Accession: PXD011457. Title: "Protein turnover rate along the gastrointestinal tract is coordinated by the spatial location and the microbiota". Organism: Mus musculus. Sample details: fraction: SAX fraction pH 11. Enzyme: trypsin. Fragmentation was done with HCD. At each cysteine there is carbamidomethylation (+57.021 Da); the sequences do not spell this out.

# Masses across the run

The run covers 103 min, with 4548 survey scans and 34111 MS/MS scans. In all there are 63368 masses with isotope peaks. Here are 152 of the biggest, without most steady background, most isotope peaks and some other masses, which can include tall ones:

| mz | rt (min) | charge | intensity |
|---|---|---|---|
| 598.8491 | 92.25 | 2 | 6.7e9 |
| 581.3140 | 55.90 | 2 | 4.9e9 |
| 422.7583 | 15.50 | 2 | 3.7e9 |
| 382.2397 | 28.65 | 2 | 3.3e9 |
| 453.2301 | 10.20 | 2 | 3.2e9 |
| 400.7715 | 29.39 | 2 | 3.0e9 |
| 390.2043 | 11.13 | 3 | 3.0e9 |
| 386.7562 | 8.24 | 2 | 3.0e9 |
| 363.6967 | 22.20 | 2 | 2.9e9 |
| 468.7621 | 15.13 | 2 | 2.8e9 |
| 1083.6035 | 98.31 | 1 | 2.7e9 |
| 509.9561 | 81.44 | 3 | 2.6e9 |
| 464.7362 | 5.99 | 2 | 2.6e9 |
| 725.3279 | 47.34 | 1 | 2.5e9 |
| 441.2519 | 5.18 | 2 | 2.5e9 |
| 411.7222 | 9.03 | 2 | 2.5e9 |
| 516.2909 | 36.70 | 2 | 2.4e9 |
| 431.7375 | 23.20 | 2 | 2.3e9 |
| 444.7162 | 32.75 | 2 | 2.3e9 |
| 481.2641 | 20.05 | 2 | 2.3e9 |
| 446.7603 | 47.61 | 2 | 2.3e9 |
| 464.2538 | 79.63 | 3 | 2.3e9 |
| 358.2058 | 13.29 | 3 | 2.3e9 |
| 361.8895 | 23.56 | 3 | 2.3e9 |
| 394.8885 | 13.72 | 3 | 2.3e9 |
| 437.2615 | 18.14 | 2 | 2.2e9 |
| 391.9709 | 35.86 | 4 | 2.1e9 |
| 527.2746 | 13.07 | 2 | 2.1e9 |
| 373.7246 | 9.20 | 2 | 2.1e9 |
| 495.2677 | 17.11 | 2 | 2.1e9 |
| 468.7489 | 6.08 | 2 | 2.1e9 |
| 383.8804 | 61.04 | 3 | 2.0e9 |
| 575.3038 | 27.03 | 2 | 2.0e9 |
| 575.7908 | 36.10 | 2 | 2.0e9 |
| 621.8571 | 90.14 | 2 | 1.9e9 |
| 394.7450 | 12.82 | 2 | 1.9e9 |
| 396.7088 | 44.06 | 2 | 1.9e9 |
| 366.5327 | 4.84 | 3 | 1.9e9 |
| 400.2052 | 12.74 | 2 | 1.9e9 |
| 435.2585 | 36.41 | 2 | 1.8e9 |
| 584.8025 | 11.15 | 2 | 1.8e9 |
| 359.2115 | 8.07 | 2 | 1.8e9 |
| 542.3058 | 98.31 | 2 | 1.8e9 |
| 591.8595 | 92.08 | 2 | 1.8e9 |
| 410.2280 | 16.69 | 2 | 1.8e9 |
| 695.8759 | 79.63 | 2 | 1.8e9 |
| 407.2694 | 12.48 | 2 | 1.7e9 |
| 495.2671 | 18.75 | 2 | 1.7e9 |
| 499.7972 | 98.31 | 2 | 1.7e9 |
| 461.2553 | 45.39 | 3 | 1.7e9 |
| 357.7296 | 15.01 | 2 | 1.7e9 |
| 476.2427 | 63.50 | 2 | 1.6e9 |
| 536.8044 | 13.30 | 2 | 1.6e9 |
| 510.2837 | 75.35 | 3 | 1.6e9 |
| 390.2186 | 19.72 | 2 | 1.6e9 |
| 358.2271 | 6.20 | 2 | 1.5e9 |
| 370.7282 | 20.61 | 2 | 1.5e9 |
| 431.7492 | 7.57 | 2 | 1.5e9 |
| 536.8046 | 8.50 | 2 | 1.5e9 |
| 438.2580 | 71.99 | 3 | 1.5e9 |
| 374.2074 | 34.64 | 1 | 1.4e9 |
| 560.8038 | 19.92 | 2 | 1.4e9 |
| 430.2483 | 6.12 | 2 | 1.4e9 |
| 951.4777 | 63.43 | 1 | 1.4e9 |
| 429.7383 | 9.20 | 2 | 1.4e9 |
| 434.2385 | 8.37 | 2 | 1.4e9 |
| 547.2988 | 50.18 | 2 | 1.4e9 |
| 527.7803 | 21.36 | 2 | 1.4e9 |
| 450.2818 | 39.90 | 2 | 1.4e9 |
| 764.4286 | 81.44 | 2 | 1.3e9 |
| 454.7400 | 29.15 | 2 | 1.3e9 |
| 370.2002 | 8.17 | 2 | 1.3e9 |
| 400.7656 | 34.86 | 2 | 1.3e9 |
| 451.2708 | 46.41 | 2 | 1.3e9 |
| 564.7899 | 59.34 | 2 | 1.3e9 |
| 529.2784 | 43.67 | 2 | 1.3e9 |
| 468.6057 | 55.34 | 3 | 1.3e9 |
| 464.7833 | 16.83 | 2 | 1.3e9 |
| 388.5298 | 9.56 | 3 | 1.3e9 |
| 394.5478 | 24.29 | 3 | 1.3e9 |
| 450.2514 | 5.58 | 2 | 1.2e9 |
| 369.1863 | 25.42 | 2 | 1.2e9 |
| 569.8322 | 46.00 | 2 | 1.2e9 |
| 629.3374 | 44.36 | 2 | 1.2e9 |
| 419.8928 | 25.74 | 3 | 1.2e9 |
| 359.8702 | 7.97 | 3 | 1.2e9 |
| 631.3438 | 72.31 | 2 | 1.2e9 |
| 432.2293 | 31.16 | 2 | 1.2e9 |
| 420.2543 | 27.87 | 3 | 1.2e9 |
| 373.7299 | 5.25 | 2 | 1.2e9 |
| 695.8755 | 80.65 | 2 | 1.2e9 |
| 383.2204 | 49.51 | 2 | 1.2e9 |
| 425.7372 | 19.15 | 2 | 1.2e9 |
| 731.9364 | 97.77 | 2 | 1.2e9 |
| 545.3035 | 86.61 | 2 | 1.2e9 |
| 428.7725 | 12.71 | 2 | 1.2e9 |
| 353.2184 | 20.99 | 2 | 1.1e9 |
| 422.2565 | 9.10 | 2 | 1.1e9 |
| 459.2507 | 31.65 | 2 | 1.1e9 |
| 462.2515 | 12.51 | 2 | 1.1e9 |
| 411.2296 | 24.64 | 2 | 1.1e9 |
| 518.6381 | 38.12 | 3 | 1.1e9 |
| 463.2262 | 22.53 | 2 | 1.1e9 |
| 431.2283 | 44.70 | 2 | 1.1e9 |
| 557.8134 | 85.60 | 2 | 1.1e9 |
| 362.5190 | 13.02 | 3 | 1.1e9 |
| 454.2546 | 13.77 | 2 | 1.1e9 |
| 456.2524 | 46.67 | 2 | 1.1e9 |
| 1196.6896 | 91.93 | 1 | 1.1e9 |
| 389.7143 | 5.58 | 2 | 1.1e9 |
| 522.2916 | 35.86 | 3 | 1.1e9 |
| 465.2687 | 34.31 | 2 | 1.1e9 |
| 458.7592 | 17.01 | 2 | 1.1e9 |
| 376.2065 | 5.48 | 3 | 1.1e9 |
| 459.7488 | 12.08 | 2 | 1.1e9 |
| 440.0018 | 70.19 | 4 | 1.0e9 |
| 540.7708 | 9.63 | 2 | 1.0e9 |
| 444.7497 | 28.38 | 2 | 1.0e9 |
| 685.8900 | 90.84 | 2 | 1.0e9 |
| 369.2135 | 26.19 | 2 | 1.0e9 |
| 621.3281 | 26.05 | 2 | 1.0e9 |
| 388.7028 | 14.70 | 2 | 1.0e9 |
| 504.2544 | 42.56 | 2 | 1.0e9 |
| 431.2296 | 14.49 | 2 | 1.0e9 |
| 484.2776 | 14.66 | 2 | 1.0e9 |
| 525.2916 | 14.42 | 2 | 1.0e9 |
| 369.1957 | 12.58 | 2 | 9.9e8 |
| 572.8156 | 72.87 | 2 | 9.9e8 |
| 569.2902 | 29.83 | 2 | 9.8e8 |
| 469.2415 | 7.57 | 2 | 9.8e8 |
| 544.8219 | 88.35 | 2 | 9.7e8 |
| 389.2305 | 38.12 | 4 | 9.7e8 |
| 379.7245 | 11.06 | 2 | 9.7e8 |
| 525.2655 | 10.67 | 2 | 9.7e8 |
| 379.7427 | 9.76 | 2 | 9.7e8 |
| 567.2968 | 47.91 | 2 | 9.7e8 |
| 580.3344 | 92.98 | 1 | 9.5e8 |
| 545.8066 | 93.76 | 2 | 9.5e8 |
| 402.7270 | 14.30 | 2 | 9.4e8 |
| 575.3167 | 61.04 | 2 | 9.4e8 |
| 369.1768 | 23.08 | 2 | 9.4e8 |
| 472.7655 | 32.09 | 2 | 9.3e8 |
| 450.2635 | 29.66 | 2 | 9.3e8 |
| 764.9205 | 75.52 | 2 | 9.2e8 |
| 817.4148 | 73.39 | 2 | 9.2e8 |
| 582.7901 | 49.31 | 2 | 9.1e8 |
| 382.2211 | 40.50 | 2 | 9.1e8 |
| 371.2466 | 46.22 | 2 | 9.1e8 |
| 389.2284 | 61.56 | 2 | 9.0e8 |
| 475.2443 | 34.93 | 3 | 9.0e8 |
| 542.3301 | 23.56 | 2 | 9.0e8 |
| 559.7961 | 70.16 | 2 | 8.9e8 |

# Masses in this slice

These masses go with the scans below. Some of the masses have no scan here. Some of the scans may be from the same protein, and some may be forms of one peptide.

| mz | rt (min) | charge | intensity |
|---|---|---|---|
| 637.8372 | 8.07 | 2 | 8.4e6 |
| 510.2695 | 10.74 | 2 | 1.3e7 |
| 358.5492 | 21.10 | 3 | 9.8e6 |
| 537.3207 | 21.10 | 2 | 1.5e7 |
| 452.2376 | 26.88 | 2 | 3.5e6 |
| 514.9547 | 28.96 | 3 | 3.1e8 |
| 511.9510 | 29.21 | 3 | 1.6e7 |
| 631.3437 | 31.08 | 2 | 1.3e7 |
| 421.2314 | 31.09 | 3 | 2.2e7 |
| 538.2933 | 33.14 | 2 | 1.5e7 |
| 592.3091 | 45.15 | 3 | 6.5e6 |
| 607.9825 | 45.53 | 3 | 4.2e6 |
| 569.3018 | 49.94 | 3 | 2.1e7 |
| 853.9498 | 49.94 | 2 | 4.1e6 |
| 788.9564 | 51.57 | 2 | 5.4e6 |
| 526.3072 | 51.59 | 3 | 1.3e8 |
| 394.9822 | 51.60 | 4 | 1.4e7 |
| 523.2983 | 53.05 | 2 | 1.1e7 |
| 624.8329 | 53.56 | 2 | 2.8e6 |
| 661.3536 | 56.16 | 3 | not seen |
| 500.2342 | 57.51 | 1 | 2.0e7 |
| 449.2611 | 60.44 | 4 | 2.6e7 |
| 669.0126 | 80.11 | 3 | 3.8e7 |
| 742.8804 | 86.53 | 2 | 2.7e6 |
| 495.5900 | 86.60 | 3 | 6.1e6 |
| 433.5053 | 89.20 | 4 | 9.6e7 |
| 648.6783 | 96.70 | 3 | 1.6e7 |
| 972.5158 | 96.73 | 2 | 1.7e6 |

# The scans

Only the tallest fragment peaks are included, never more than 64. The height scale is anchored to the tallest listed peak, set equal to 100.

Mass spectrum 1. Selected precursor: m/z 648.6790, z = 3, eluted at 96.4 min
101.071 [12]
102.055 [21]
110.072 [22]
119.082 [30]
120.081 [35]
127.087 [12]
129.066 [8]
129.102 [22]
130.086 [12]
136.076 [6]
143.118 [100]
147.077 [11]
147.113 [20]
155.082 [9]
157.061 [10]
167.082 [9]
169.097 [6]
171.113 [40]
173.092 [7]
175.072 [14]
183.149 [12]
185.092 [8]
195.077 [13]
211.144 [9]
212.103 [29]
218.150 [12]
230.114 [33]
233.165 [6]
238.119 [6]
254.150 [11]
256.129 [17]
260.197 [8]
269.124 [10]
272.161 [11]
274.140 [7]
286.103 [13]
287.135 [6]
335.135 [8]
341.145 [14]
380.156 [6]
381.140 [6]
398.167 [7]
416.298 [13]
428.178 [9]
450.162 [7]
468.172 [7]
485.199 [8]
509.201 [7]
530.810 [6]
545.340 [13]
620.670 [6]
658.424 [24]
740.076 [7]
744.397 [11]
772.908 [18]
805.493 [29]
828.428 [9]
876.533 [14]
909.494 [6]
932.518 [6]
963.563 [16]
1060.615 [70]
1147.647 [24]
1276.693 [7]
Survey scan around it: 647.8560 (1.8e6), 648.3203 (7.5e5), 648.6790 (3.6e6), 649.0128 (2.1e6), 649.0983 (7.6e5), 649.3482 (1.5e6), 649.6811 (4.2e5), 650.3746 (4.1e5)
Peak annotations: 147.113 -> y1 | 260.197 -> y2 | 416.298 -> y3 | 545.340 -> y4 | 658.424 -> y5 | 805.493 -> y6 | 876.533 -> y7 | 963.563 -> y8 | 1060.615 -> y9 | 530.810 -> y9++ | 1147.647 -> y10 | 1276.693 -> y11 | 744.397 -> y13++ | 772.908 -> y14++ | 171.113 -> b2 | 272.161 -> b3 | 129.102 -> y1-H2O | 130.086 -> y1-NH3 | 828.428 -> y15-NH3++ | 254.150 -> b3-H2O | 143.118 -> a2 | 127.087 -> int(GP-CO) | 155.082 -> int(GP) | 167.082 -> int(SP-H2O) | 185.092 -> int(SP) | 212.103 -> int(PN) | 230.114 -> int(TQ) | 238.119 -> int(PSA-H2O) | 256.129 -> int(PSA) | 269.124 -> int(GPN) | 287.135 -> int(TQG) | 341.145 -> int(PNE) | 398.167 -> int(GPNE) | 428.178 -> int(PNES) | 101.071 -> immonium Q | 102.055 -> immonium E | 120.081 -> immonium F
Putative peptide: GITQGPNESPSAFLERLK (confidence 99%)
Source protein: Gag-Pol polyprotein (gag-pro-pol, G4V4Z1)

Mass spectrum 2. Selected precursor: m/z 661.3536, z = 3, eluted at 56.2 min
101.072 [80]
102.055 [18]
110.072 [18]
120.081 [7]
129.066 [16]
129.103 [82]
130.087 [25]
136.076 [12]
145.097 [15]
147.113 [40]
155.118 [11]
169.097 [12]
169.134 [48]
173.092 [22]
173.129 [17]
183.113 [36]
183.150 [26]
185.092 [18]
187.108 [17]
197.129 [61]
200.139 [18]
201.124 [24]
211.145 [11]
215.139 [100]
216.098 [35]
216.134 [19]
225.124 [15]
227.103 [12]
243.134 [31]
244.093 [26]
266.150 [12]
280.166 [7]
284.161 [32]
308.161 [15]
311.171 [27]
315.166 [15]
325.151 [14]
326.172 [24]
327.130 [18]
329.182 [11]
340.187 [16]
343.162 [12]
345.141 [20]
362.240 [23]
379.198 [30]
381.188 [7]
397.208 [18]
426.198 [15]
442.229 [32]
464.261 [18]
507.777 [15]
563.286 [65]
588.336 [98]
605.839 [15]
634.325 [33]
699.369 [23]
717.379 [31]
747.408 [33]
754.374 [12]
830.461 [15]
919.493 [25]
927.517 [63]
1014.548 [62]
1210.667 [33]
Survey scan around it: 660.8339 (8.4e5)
Peak annotations: 147.113 -> y1 | 362.240 -> y3 | 588.336 -> y5 | 717.379 -> y6 | 830.461 -> y7 | 927.517 -> y8 | 464.261 -> y8++ | 1014.548 -> y9 | 507.777 -> y9++ | 1210.667 -> y11 | 605.839 -> y11++ | 201.124 -> b2 | 329.182 -> b3 | 129.103 -> y1-H2O | 130.087 -> y1-NH3 | 699.369 -> y6-H2O | 183.113 -> b2-H2O | 311.171 -> b3-H2O | 754.374 -> b8-H2O | 173.129 -> a2 | 244.093 -> int(N[Deamidated]GA) | 266.150 -> int(PVS-H2O) | 284.161 -> int(PVS) | 315.166 -> int(SQV) | 340.187 -> int(PIE) | 343.162 -> int(QVN[Deamidated]) | 345.141 -> int(N[Deamidated]GAT) | 442.229 -> int(PESK) | 101.072 -> immonium Q | 102.055 -> immonium E
Putative peptide: LSQVN[Deamidated]GATPVSPIEPESKK (confidence 90%)
Source protein: Myb-binding protein 1A (Mybbp1a, Q7TPV4)

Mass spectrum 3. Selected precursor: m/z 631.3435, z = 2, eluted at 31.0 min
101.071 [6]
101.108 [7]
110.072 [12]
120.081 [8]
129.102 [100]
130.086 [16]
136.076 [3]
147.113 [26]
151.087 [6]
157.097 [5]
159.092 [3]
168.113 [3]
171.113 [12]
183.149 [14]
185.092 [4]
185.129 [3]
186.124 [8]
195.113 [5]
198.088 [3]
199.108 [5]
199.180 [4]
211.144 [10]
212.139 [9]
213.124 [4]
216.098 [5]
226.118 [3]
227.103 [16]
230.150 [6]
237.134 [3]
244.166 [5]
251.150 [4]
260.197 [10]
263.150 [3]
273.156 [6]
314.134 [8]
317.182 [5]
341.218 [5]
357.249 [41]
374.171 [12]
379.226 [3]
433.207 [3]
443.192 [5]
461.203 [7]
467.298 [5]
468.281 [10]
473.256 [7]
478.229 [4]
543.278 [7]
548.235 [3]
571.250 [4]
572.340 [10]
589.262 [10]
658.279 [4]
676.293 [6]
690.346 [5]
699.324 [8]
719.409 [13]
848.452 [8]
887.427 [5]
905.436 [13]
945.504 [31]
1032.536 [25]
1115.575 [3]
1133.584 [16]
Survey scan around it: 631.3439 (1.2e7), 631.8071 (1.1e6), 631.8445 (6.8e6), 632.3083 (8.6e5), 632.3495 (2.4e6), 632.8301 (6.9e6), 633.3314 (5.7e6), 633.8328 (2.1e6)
Peak annotations: 147.113 -> y1 | 260.197 -> y2 | 357.249 -> y3 | 572.340 -> y5 | 719.409 -> y6 | 848.452 -> y7 | 945.504 -> y8 | 473.256 -> y8++ | 1032.536 -> y9 | 1133.584 -> y10 | 230.150 -> b2 | 317.182 -> b3 | 543.278 -> b5 | 690.346 -> b6 | 905.436 -> b8 | 1115.575 -> b10 | 129.102 -> y1-H2O | 130.086 -> y1-NH3 | 467.298 -> y4-H2O | 468.281 -> y4-NH3 | 212.139 -> b2-H2O | 213.124 -> b2-NH3 | 887.427 -> b8-H2O | 101.108 -> a1 | 157.097 -> int(SP-CO) | 183.149 -> int(PL-CO) | 185.092 -> int(SP) | 198.088 -> int(SQ-H2O) | 199.108 -> int(PE-CO) | 211.144 -> int(PL) | 216.098 -> int(SQ) | 226.118 -> int(QP) | 227.103 -> int(PE) | 314.134 -> int(SPE) | 374.171 -> int(PEF) | 461.203 -> int(SPEF) | 589.262 -> int(PEFSQ) | 101.071 -> immonium Q | 120.081 -> immonium F
Putative peptide: KTSPEFSQPLK (confidence 99%)
Source protein: Thioredoxin-related transmembrane protein 1 (Tmx1, Q8VBT0)

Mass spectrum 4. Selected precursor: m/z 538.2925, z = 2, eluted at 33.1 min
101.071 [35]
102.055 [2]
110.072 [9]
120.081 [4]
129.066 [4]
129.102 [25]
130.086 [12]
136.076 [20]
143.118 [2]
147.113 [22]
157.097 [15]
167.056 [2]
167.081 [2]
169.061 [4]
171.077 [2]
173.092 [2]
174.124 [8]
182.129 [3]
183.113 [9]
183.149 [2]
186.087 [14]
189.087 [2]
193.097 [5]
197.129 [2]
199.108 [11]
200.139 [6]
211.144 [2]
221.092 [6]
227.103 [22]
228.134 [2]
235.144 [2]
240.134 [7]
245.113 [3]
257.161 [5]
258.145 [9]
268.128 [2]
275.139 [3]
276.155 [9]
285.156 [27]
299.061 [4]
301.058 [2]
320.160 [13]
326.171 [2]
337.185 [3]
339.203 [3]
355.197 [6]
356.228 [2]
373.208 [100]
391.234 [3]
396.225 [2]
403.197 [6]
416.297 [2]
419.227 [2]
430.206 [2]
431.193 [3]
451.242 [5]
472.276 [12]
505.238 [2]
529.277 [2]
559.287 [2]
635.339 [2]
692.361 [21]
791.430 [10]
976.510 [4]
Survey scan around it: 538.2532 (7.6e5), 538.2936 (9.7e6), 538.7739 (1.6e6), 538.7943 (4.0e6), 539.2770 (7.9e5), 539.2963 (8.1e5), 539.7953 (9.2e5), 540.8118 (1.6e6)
Peak annotations: 147.113 -> y1 | 276.155 -> y2 | 373.208 -> y3 | 472.276 -> y4 | 635.339 -> y5 | 692.361 -> y6 | 791.430 -> y7 | 976.510 -> y9 | 157.097 -> b2 | 285.156 -> b3 | 130.086 -> y1-NH3 | 258.145 -> y2-H2O | 355.197 -> y3-H2O | 451.242 -> y8-H2O++ | 268.128 -> b3-NH3 | 129.102 -> a2 | 257.161 -> a3 | 186.087 -> int(GQ) | 193.097 -> int(GY-CO) | 197.129 -> int(VP) | 199.108 -> int(PE-CO) | 200.139 -> int(QV-CO) | 221.092 -> int(GY) | 227.103 -> int(PE) | 228.134 -> int(QV) | 320.160 -> int(VGY) | 326.171 -> int(VPE) | 419.227 -> int(VGYV) | 101.071 -> immonium Q | 102.055 -> immonium E | 136.076 -> immonium Y
Putative peptide: VGQVGYVPEK (confidence 99%)
Source protein: F-BAR and double SH3 domains protein 2 (Fchsd2, Q3USJ8)

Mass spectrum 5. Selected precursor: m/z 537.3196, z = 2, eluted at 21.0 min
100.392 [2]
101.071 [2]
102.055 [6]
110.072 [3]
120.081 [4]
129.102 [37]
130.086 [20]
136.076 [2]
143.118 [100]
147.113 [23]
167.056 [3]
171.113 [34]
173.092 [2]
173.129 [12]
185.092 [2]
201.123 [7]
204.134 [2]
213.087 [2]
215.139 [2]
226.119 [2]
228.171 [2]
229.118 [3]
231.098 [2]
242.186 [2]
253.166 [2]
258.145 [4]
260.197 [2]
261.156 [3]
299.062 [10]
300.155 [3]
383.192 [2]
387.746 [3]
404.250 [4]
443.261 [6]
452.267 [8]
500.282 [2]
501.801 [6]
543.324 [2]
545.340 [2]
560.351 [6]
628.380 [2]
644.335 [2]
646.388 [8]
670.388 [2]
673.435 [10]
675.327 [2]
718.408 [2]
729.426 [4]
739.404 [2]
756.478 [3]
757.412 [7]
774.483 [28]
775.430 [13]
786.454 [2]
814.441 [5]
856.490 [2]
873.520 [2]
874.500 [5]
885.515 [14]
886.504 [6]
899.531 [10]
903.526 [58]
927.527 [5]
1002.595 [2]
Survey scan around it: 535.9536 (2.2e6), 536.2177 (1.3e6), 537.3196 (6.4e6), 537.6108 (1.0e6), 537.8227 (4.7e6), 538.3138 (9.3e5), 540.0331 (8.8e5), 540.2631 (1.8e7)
Peak annotations: 147.113 -> y1 | 260.197 -> y2 | 404.250 -> y4 | 560.351 -> y5 | 673.435 -> y6 | 774.483 -> y7 | 387.746 -> y7++ | 903.526 -> y8 | 452.267 -> y8++ | 1002.595 -> y9 | 501.801 -> y9++ | 171.113 -> b2 | 300.155 -> b3 | 670.388 -> b6 | 814.441 -> b8 | 927.527 -> b9 | 129.102 -> y1-H2O | 130.086 -> y1-NH3 | 242.186 -> y2-H2O | 543.324 -> y5-NH3 | 756.478 -> y7-H2O | 885.515 -> y8-H2O | 886.504 -> y8-NH3 | 443.261 -> y8-H2O++ | 383.192 -> b4-H2O | 739.404 -> b7-H2O | 143.118 -> a2 | 899.531 -> a9 | 201.123 -> int(VE-CO) | 213.087 -> int(ET-H2O) | 215.139 -> int(TI) | 229.118 -> int(VE) | 231.098 -> int(ET) | 258.145 -> int(SGL) | 500.282 -> int(ETIR) | 102.055 -> immonium E
Putative peptide: AVETIRSGLK (confidence 99%)
Source protein: D-beta-hydroxybutyrate dehydrogenase, mitochondrial (Bdh1, Q80XN0)

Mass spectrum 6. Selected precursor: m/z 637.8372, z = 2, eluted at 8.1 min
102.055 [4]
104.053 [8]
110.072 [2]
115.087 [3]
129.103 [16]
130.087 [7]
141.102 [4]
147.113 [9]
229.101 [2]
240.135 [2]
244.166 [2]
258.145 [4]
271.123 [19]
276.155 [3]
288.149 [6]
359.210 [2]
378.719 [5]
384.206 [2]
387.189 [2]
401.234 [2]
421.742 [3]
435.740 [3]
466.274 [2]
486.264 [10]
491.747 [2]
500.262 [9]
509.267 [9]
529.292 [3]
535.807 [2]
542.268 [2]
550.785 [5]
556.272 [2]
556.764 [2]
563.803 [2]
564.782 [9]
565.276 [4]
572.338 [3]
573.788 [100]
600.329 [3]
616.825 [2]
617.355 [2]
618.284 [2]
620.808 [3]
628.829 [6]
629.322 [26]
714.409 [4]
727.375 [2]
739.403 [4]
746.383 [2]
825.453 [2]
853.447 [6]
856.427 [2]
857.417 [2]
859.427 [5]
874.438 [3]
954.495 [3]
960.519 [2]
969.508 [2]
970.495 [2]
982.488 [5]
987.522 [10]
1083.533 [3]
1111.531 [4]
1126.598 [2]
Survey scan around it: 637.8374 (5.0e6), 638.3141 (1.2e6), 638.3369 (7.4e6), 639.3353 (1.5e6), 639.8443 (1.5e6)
Peak annotations: 147.113 -> y1 | 276.155 -> y2 | 746.383 -> y6 | 874.438 -> y7 | 987.522 -> y8 | 288.149 -> b2 | 401.234 -> b3 | 529.292 -> b4 | 600.329 -> b5 | 378.719 -> b6++ | 435.740 -> b7++ | 500.262 -> b8++ | 564.782 -> b9++ | 129.103 -> y1-H2O | 130.087 -> y1-NH3 | 258.145 -> y2-H2O | 387.189 -> y3-H2O | 856.427 -> y7-H2O | 857.417 -> y7-NH3 | 969.508 -> y8-H2O | 970.495 -> y8-NH3 | 1126.598 -> y9-NH3 | 563.803 -> y9-NH3++ | 271.123 -> b2-NH3 | 384.206 -> b3-NH3 | 739.403 -> b6-NH3 | 853.447 -> b7-NH3 | 982.488 -> b8-NH3 | 491.747 -> b8-NH3++ | 1111.531 -> b9-NH3 | 556.272 -> b9-NH3++ | 572.338 -> a5 | 628.829 -> precursor-H2O++ | 629.322 -> precursor-NH3++ | 102.055 -> immonium E | 104.053 -> immonium M
Putative peptide: MRIQARNEEK (confidence 99%)
Source protein: Myb-binding protein 1A (Mybbp1a, Q7TPV4)

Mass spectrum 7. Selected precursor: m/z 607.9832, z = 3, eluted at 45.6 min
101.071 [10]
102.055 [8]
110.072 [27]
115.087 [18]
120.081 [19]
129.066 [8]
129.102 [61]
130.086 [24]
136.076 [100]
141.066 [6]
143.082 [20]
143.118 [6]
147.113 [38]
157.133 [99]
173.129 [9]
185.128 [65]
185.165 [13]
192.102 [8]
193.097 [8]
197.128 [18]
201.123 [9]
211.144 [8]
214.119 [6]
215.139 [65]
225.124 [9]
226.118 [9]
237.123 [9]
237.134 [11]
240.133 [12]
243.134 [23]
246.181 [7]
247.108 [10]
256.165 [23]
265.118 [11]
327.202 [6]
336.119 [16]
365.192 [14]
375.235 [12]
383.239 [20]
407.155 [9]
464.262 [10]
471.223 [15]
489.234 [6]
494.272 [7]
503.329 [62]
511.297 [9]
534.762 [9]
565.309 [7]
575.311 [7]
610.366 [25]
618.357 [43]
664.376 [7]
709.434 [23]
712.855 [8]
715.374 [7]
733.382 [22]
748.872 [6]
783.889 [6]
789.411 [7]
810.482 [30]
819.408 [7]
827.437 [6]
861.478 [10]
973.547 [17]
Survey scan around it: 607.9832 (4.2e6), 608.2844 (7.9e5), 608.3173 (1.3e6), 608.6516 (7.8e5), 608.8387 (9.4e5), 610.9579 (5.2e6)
Peak annotations: 147.113 -> y1 | 503.329 -> y4 | 618.357 -> y5 | 733.382 -> y6 | 129.102 -> y1-H2O | 130.086 -> y1-NH3 | 715.374 -> y6-H2O | 143.118 -> a2 | 136.076 -> immonium Y
Putative peptide: AVDPMRAAYLDDLRSK selected as M+1 (confidence 80%) / something unlisted (confidence 20%)
Source protein: Geranylgeranyl transferase type-2 subunit alpha (Rabggta, Q9JHK4), if the peptide is right

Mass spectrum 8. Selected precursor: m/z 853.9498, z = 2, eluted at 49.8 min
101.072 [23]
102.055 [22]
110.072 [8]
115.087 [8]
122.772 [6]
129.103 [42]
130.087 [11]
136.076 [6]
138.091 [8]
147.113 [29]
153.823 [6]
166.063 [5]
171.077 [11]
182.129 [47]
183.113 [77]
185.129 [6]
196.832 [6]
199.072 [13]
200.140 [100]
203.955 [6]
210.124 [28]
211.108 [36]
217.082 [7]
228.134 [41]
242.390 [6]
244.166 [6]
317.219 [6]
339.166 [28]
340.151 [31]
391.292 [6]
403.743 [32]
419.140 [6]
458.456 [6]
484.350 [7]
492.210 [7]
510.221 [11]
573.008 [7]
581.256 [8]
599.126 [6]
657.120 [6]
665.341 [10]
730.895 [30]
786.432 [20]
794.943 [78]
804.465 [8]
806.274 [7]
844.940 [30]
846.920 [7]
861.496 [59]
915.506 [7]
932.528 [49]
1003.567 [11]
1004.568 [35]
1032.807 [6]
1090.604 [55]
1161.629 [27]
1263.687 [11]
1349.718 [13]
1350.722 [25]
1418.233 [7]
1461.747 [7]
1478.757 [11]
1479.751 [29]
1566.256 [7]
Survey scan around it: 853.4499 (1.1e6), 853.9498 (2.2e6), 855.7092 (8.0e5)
Peak annotations: 147.113 -> y1 | 317.219 -> y3 | 804.465 -> y7 | 861.496 -> y8 | 932.528 -> y9 | 1003.567 -> y10 | 1090.604 -> y11 | 1161.629 -> y12 | 1349.718 -> y14 | 1478.757 -> y15 | 228.134 -> b2 | 129.103 -> y1-H2O | 130.087 -> y1-NH3 | 915.506 -> y9-NH3 | 1461.747 -> y15-NH3 | 210.124 -> b2-H2O | 211.108 -> b2-NH3 | 339.166 -> b3-H2O | 340.151 -> b3-NH3 | 101.072 -> a1 | 200.140 -> a2 | 844.940 -> precursor-NH3++ | 199.072 -> int(ES-H2O) | 217.082 -> int(ES) | 102.055 -> immonium E | 1004.568 -> y10 isotope | 1350.722 -> y14 isotope | 1479.751 -> y15 isotope
Putative peptide: QVESTASAAGPSRFGLK selected as M+1 (confidence 99%)
Source protein: Septin-9 (Septin9, Q80UG5)

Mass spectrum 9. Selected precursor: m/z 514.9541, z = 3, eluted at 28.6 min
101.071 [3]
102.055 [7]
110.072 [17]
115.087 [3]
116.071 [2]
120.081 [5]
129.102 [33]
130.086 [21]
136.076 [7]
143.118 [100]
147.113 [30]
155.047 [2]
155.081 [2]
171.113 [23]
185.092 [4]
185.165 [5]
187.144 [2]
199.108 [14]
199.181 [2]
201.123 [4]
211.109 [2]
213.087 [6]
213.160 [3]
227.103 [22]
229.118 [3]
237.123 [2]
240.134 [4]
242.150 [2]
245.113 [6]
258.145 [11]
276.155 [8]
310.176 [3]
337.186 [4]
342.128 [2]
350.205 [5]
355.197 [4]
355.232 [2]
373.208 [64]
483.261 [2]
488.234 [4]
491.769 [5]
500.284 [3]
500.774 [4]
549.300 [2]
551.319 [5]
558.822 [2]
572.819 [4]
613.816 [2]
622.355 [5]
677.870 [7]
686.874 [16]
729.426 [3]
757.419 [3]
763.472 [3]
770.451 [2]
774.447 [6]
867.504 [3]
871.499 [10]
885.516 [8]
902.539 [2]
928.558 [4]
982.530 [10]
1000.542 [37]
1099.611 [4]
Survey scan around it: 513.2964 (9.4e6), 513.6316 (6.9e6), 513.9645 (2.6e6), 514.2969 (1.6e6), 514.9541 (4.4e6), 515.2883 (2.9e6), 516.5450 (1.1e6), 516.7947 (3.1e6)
Relative to scan 5, this peptide measures about 469.22 Da heavier. Recurring here: that scan's b2 and y1. Shifted by that mass, divided by the ion's charge: scan 5's y7++ to 622.355 (y11++ here), y8++ to 686.874 (y12++ here).
Peak annotations: 147.113 -> y1 | 276.155 -> y2 | 373.208 -> y3 | 488.234 -> y4 | 622.355 -> y11++ | 686.874 -> y12++ | 171.113 -> b2 | 757.419 -> b7 | 129.102 -> y1-H2O | 130.086 -> y1-NH3 | 258.145 -> y2-H2O | 355.197 -> y3-H2O | 677.870 -> y12-H2O++ | 143.118 -> a2 | 729.426 -> a7 | 185.092 -> int(DP-CO) | 199.108 -> int(PE-CO) | 201.123 -> int(VE-CO) | 211.109 -> int(VE-H2O) | 213.087 -> int(DP) | 227.103 -> int(PE) | 229.118 -> int(VE) | 342.128 -> int(DPE) | 500.284 -> int(ETIR) | 102.055 -> immonium E
Putative peptide: AVETIRSGLKDPEK (confidence 99%)
Source protein: D-beta-hydroxybutyrate dehydrogenase, mitochondrial (Bdh1, Q80XN0)

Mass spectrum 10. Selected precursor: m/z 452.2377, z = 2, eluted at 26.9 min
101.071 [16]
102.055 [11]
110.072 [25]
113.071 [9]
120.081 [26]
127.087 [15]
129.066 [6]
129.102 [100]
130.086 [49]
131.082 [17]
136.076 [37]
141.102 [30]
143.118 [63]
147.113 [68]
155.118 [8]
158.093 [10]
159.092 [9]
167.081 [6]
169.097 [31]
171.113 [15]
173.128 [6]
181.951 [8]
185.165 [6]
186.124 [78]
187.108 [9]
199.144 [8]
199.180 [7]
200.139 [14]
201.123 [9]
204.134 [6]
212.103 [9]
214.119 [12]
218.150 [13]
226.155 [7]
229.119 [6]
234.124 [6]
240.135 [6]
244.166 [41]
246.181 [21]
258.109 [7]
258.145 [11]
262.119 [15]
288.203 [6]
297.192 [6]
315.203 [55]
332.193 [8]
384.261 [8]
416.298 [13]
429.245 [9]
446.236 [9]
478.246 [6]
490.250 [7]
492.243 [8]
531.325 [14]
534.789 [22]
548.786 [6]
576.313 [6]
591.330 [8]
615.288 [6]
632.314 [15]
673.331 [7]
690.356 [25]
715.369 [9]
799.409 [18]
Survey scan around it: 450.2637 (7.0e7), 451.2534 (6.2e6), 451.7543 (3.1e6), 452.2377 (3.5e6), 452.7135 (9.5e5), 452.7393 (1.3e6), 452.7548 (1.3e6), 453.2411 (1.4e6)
Peak annotations: 147.113 -> y1 | 218.150 -> y2 | 315.203 -> y3 | 429.245 -> y4 | 576.313 -> y5 | 690.356 -> y6 | 214.119 -> b2 | 129.102 -> y1-H2O | 130.086 -> y1-NH3 | 200.139 -> y2-H2O | 201.123 -> y2-NH3 | 297.192 -> y3-H2O | 673.331 -> y6-NH3 | 186.124 -> a2 | 120.081 -> immonium F
Putative peptide: NVNFNPAK (confidence 99%)
Source protein: Mediator of RNA polymerase II transcription subunit 12 (Med12, A2AGH6)

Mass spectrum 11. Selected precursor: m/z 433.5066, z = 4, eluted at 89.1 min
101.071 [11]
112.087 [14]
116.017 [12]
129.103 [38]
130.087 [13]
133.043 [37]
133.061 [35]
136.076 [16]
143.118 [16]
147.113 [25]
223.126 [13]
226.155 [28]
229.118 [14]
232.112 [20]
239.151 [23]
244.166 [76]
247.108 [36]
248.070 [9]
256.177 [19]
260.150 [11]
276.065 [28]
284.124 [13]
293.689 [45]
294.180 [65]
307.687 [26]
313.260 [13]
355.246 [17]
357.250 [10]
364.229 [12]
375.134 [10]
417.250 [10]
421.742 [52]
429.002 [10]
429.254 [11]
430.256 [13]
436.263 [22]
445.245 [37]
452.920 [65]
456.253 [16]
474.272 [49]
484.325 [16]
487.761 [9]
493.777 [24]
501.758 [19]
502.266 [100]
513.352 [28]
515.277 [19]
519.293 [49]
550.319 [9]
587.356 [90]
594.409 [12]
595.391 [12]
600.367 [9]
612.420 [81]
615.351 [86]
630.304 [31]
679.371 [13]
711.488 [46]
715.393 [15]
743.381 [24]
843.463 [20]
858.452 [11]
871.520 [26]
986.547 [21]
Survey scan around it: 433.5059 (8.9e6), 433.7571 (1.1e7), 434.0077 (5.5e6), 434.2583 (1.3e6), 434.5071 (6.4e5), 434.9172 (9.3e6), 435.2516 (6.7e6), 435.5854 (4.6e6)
Peak annotations: no assignments
Putative peptide: unidentified

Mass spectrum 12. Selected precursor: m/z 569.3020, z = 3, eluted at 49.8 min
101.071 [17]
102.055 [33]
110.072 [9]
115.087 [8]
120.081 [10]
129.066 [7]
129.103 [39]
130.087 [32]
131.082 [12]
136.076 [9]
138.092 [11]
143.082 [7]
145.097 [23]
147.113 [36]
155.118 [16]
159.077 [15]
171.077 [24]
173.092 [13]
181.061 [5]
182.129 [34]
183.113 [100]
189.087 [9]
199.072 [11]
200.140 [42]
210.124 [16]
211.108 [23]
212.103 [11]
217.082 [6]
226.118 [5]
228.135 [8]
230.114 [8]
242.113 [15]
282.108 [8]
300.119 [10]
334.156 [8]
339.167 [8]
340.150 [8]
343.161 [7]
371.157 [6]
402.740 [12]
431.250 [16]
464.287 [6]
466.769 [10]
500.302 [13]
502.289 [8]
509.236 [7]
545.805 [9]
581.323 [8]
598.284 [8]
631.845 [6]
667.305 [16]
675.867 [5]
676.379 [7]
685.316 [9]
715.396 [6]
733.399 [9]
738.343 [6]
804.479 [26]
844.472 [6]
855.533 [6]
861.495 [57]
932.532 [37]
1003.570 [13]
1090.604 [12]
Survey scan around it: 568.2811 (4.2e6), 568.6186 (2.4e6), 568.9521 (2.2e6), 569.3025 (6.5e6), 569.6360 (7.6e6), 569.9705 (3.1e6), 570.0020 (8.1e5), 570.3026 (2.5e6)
Peak annotations: 147.113 -> y1 | 464.287 -> y4 | 804.479 -> y7 | 402.740 -> y7++ | 861.495 -> y8 | 431.250 -> y8++ | 932.532 -> y9 | 466.769 -> y9++ | 1003.570 -> y10 | 502.289 -> y10++ | 1090.604 -> y11 | 545.805 -> y11++ | 581.323 -> y12++ | 631.845 -> y13++ | 228.135 -> b2 | 129.103 -> y1-H2O | 130.087 -> y1-NH3 | 844.472 -> y8-NH3 | 210.124 -> b2-H2O | 211.108 -> b2-NH3 | 339.167 -> b3-H2O | 340.150 -> b3-NH3 | 598.284 -> b6-H2O | 685.316 -> b7-H2O | 101.071 -> a1 | 200.140 -> a2 | 115.087 -> int(AA-CO) | 129.066 -> int(AG) | 131.082 -> int(AS-CO) | 143.082 -> int(AA) | 145.097 -> int(TA-CO) | 159.077 -> int(AS) | 171.077 -> int(ST-H2O) | 173.092 -> int(TA) | 189.087 -> int(ST) | 199.072 -> int(ES-H2O) | 212.103 -> int(ASA-H2O) | 217.082 -> int(ES) | 226.118 -> int(AGP) | 230.114 -> int(ASA) | 242.113 -> int(GPS) | 102.055 -> immonium E | 120.081 -> immonium F
Putative peptide: QVESTASAAGPSRFGLK (confidence 99%)
Source protein: Septin-9 (Septin9, Q80UG5)

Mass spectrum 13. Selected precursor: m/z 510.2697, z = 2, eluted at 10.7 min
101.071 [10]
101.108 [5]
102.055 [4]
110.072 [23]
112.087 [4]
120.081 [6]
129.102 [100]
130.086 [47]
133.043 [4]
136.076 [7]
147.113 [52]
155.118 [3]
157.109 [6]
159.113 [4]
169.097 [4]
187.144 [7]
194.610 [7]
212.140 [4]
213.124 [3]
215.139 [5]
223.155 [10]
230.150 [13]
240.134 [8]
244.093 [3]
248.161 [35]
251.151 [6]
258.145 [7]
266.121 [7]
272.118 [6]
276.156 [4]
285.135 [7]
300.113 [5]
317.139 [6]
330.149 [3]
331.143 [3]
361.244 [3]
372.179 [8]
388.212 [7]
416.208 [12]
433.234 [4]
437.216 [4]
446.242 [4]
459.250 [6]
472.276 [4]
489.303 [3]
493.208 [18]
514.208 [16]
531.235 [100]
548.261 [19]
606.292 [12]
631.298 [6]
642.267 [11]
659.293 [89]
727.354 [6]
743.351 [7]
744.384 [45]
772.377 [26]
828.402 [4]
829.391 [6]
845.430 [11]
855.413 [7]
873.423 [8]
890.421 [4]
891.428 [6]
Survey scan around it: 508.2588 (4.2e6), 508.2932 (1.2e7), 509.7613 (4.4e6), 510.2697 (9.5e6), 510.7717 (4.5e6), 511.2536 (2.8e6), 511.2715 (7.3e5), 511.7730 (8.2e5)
Peak annotations: 147.113 -> y1 | 248.161 -> y2 | 361.244 -> y3 | 489.303 -> y4 | 317.139 -> b2 | 416.208 -> b3 | 531.235 -> b4 | 266.121 -> b4++ | 659.293 -> b5 | 330.149 -> b5++ | 772.377 -> b6 | 873.423 -> b7 | 437.216 -> b7++ | 129.102 -> y1-H2O | 130.086 -> y1-NH3 | 230.150 -> y2-H2O | 472.276 -> y4-NH3 | 300.113 -> b2-NH3 | 514.208 -> b4-NH3 | 642.267 -> b5-NH3 | 855.413 -> b7-H2O | 388.212 -> a3 | 631.298 -> a5 | 744.384 -> a6 | 845.430 -> a7 | 187.144 -> int(LT-CO) | 215.139 -> int(LT) | 244.093 -> int(DQ) | 101.071 -> immonium Q | 101.108 -> immonium K | 112.087 -> immonium R-NH3 | 133.043 -> immonium C(cam)
Putative peptide: RCVDQLTK (confidence 99%)
Source protein: F-BAR and double SH3 domains protein 2 (Fchsd2, Q3USJ8)

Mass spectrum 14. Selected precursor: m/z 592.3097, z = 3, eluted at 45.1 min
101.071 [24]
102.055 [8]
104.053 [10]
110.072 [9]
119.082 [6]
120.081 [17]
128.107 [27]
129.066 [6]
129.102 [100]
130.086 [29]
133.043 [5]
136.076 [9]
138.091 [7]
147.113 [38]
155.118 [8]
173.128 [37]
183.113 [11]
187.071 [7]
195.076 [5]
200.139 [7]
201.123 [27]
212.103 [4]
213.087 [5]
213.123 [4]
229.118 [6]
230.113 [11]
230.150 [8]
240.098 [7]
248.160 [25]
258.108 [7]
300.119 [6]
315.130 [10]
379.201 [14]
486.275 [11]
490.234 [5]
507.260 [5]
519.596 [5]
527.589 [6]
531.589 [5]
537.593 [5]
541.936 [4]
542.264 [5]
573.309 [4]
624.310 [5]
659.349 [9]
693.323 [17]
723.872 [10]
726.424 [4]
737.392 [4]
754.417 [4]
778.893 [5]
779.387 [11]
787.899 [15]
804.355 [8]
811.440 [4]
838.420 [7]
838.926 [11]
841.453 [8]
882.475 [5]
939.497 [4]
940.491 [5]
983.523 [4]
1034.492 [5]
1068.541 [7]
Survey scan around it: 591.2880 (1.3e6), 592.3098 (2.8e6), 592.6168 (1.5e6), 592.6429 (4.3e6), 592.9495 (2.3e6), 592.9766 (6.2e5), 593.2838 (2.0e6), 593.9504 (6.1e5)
Peak annotations: 147.113 -> y1 | 248.160 -> y2 | 379.201 -> y3 | 507.260 -> y4 | 693.323 -> y6 | 659.349 -> y11++ | 723.872 -> y12++ | 787.899 -> y13++ | 838.420 -> y14++ | 201.123 -> b2 | 841.453 -> b7 | 129.102 -> y1-H2O | 130.086 -> y1-NH3 | 230.150 -> y2-H2O | 490.234 -> y4-NH3 | 804.355 -> y7-NH3 | 778.893 -> y13-H2O++ | 779.387 -> y13-NH3++ | 183.113 -> b2-H2O | 173.128 -> a2 | 187.071 -> int(GE) | 212.103 -> int(TQ-H2O) | 230.113 -> int(TQ) | 240.098 -> int(QE-H2O) | 258.108 -> int(QE) | 315.130 -> int(QGE) | 101.071 -> immonium Q | 102.055 -> immonium E | 104.053 -> immonium M | 838.926 -> y14++ isotope
Putative peptide: VTQELRNIQGEQMTK (confidence 99%)
Source protein: F-BAR and double SH3 domains protein 2 (Fchsd2, Q3USJ8)

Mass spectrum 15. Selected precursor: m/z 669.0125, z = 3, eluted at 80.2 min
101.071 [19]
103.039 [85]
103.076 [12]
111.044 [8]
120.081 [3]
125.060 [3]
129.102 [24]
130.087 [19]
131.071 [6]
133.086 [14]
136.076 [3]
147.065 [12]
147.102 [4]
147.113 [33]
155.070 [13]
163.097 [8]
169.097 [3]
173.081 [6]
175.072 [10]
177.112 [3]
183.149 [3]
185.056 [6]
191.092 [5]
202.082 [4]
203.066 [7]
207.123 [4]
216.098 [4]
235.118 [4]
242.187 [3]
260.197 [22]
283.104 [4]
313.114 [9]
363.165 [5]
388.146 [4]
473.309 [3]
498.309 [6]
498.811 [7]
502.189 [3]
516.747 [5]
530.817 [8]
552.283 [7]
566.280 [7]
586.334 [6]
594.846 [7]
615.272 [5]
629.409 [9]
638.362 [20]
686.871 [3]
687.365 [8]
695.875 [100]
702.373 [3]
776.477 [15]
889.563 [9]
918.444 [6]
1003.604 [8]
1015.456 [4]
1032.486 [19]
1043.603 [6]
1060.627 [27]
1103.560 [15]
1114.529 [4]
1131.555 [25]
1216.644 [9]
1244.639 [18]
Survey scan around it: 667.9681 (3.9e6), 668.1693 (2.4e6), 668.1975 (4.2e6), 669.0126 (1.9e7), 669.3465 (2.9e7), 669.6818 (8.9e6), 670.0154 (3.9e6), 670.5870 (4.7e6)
Peak annotations: no assignments
Putative peptide: no reliable match

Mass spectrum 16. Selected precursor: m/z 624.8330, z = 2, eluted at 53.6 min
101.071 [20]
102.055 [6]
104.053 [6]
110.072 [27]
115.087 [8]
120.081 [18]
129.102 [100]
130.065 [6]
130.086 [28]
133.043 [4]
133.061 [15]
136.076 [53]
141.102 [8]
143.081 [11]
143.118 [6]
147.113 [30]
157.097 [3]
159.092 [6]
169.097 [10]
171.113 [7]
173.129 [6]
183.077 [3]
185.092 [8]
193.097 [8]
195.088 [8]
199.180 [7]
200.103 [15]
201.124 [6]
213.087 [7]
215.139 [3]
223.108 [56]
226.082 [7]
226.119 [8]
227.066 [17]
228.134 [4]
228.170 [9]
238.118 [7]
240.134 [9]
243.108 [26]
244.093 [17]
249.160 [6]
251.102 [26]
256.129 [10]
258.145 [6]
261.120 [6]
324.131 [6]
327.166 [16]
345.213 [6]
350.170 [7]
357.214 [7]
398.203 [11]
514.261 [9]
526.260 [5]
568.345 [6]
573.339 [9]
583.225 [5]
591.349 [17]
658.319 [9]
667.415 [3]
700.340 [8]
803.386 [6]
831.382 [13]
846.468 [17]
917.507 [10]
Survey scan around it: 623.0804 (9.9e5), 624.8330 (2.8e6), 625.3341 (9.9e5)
Peak annotations: 133.061 -> y1 | 261.120 -> y2 | 658.319 -> y7 | 251.102 -> b2 | 350.170 -> b3 | 591.349 -> b5 | 846.468 -> b8 | 917.507 -> b9 | 243.108 -> y2-H2O | 244.093 -> y2-NH3 | 573.339 -> b5-H2O | 223.108 -> a2 | 238.118 -> int(PSA-H2O) | 256.129 -> int(PSA) | 327.166 -> int(PSAA) | 398.203 -> int(PSAAA) | 526.260 -> int(PSAAAQ) | 101.071 -> immonium Q | 136.076 -> immonium Y
Putative peptide: SYVKLPSAAAQN (confidence 99%)
Source protein: Large ribosomal subunit protein uL2m (Mrpl2, Q9D773)

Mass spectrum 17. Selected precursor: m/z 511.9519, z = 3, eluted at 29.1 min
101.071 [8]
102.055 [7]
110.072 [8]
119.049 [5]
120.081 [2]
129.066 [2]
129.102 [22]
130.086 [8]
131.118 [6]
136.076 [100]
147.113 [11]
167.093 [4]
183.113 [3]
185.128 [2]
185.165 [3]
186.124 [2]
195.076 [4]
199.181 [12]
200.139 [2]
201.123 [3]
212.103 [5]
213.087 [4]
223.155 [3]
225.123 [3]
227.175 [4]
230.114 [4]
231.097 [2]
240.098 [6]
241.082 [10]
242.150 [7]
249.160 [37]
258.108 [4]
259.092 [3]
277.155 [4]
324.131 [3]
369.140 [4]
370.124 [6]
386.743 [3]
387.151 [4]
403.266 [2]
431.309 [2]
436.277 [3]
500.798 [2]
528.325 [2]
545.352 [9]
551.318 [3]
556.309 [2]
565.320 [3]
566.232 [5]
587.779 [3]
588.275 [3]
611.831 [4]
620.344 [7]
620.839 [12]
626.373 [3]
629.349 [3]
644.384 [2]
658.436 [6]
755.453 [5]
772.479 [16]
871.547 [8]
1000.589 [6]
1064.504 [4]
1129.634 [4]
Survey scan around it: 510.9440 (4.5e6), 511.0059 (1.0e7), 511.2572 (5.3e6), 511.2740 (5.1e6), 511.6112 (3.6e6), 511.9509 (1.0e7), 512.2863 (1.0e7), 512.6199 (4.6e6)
Peak annotations: 147.113 -> y1 | 431.309 -> y3 | 545.352 -> y4 | 658.436 -> y5 | 772.479 -> y6 | 386.743 -> y6++ | 871.547 -> y7 | 436.277 -> y7++ | 1000.589 -> y8 | 500.798 -> y8++ | 1129.634 -> y9 | 565.320 -> y9++ | 629.349 -> y10++ | 277.155 -> b2 | 129.102 -> y1-H2O | 130.086 -> y1-NH3 | 528.325 -> y4-NH3 | 755.453 -> y6-NH3 | 556.309 -> y9-H2O++ | 620.344 -> y10-H2O++ | 620.839 -> y10-NH3++ | 249.160 -> a2 | 230.114 -> int(QE-CO) | 231.097 -> int(EE-CO) | 240.098 -> int(QE-H2O) | 241.082 -> int(EE-H2O) | 242.150 -> int(LQ) | 258.108 -> int(QE) | 259.092 -> int(EE) | 369.140 -> int(QEE-H2O) | 387.151 -> int(QEE) | 101.071 -> immonium Q | 102.055 -> immonium E | 136.076 -> immonium Y
Putative peptide: YLQEEVNINRKK (confidence 99%)
Source protein: Septin-9 (Septin9, Q80UG5)

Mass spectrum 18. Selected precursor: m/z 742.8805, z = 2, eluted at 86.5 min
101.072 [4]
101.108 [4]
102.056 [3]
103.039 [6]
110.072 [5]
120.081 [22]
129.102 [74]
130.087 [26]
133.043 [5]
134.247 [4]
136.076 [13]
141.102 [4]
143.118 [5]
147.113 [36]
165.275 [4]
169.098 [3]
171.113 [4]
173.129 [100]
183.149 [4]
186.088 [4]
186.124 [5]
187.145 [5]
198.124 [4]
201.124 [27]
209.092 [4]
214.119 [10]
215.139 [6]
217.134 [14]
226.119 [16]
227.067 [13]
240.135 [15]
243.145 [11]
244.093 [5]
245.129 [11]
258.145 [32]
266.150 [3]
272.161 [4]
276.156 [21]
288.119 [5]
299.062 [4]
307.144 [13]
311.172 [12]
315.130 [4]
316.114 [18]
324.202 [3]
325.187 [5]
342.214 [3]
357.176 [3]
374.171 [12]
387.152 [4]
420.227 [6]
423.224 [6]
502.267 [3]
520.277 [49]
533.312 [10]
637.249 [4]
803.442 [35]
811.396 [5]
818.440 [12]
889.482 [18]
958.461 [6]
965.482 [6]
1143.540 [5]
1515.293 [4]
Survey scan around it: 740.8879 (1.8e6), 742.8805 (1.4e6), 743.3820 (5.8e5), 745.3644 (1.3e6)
Peak annotations: 147.113 -> y1 | 276.156 -> y2 | 423.224 -> y3 | 520.277 -> y4 | 811.396 -> y7 | 958.461 -> y8 | 1143.540 -> y10 | 243.145 -> b2 | 342.214 -> b3 | 965.482 -> b9 | 129.102 -> y1-H2O | 130.087 -> y1-NH3 | 258.145 -> y2-H2O | 502.267 -> y4-H2O | 226.119 -> b2-NH3 | 324.202 -> b3-H2O | 325.187 -> b3-NH3 | 101.108 -> a1 | 374.171 -> int(PFE) | 101.072 -> immonium Q | 102.056 -> immonium E | 120.081 -> immonium F
Putative peptide: KNVGQFSGFPFEK (confidence 99%)
Source protein: Protein DEK (Dek, Q7TNV0)

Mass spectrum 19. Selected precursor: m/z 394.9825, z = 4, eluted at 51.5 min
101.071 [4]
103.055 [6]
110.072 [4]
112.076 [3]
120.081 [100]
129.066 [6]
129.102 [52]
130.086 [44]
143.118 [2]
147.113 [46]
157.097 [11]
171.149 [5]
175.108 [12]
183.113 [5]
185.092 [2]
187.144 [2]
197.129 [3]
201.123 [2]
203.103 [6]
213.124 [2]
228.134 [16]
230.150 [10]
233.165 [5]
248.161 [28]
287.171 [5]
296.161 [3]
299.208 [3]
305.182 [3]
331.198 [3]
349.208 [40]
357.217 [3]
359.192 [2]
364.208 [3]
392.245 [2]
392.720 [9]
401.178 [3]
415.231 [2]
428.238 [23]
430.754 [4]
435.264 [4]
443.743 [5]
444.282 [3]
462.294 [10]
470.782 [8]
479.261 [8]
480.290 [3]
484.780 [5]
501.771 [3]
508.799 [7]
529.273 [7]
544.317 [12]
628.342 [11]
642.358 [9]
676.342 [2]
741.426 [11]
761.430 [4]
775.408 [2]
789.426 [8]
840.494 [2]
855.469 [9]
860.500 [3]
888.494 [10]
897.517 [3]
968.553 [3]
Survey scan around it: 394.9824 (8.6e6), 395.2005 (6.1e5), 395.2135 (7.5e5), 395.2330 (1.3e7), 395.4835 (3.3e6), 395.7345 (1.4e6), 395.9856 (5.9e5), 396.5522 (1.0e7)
Peak annotations: 147.113 -> y1 | 248.161 -> y2 | 349.208 -> y3 | 175.108 -> y3++ | 462.294 -> y4 | 305.182 -> y5++ | 129.066 -> b2 | 228.134 -> b3 | 855.469 -> b8 | 428.238 -> b8++ | 968.553 -> b9 | 484.780 -> b9++ | 129.102 -> y1-H2O | 130.086 -> y1-NH3 | 230.150 -> y2-H2O | 331.198 -> y3-H2O | 444.282 -> y4-H2O | 101.071 -> a2 | 157.097 -> int(GV) | 185.092 -> int(TT-H2O) | 203.103 -> int(TT) | 401.178 -> int(RED) | 529.273 -> int(KRED) | 120.081 -> immonium F
Putative peptide: AGVVKREDLFITTK (confidence 99%)
Source protein: Aldo-keto reductase family 1 member C13 (Akr1c13, Q8VC28)

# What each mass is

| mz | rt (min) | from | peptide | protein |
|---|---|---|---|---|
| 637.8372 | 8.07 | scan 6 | MRIQARNEEK | Mybbp1a |
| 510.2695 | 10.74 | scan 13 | RCVDQLTK | Fchsd2 |
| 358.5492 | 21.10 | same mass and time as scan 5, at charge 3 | AVETIRSGLK | Bdh1 |
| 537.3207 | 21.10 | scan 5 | AVETIRSGLK | Bdh1 |
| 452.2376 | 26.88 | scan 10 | NVNFNPAK | Med12 |
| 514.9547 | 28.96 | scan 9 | AVETIRSGLKDPEK | Bdh1 |
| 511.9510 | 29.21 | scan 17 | YLQEEVNINRKK | Septin9 |
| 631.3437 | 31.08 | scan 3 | KTSPEFSQPLK | Tmx1 |
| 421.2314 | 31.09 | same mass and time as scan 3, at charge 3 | KTSPEFSQPLK | Tmx1 |
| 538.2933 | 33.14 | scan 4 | VGQVGYVPEK | Fchsd2 |
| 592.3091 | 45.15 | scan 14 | VTQELRNIQGEQMTK | Fchsd2 |
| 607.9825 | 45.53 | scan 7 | AVDPMRAAYLDDLRSK selected as M+1 (uncertain) | Rabggta, if the peptide is right |
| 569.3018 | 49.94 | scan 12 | QVESTASAAGPSRFGLK | Septin9 |
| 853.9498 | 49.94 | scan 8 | QVESTASAAGPSRFGLK selected as M+1 | Septin9 |
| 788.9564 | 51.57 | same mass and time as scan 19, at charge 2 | AGVVKREDLFITTK | Akr1c13 |
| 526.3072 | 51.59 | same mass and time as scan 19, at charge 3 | AGVVKREDLFITTK | Akr1c13 |
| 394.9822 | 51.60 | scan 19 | AGVVKREDLFITTK | Akr1c13 |
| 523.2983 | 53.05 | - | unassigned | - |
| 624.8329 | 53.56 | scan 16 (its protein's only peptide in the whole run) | SYVKLPSAAAQN | Mrpl2 (rests on one peptide) |
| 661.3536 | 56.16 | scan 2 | LSQVN[Deamidated]GATPVSPIEPESKK | Mybbp1a |
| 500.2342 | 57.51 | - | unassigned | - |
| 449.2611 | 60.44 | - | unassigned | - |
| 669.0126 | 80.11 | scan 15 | unassigned | - |
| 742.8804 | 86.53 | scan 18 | KNVGQFSGFPFEK | Dek |
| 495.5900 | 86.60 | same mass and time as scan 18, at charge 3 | KNVGQFSGFPFEK | Dek |
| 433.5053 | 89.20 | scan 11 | unassigned | - |
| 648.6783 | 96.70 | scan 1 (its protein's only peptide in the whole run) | GITQGPNESPSAFLERLK | gag-pro-pol (rests on one peptide) |
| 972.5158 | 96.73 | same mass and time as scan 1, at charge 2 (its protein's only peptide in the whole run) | GITQGPNESPSAFLERLK | gag-pro-pol (rests on one peptide) |

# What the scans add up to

- Scans 2 and 6: 2 peptides of Myb-binding protein 1A (Mybbp1a, Q7TPV4). These scans cover residues 801-810 and 1270-1288 of its 1344 residues.
- Scans 4, 13 and 14: 3 peptides of F-BAR and double SH3 domains protein 2 (Fchsd2, Q3USJ8). These scans cover residues 10-24, 129-136 and 514-523 of its 740 residues.
- Scans 5 and 9: 2 peptides of D-beta-hydroxybutyrate dehydrogenase, mitochondrial (Bdh1, Q80XN0). These scans cover residues 123-136 of its 343 residues.
- Scans 8, 12 and 17: 2 peptides of Septin-9 (Septin9, Q80UG5). These scans cover residues 118-134 and 388-399 of its 583 residues.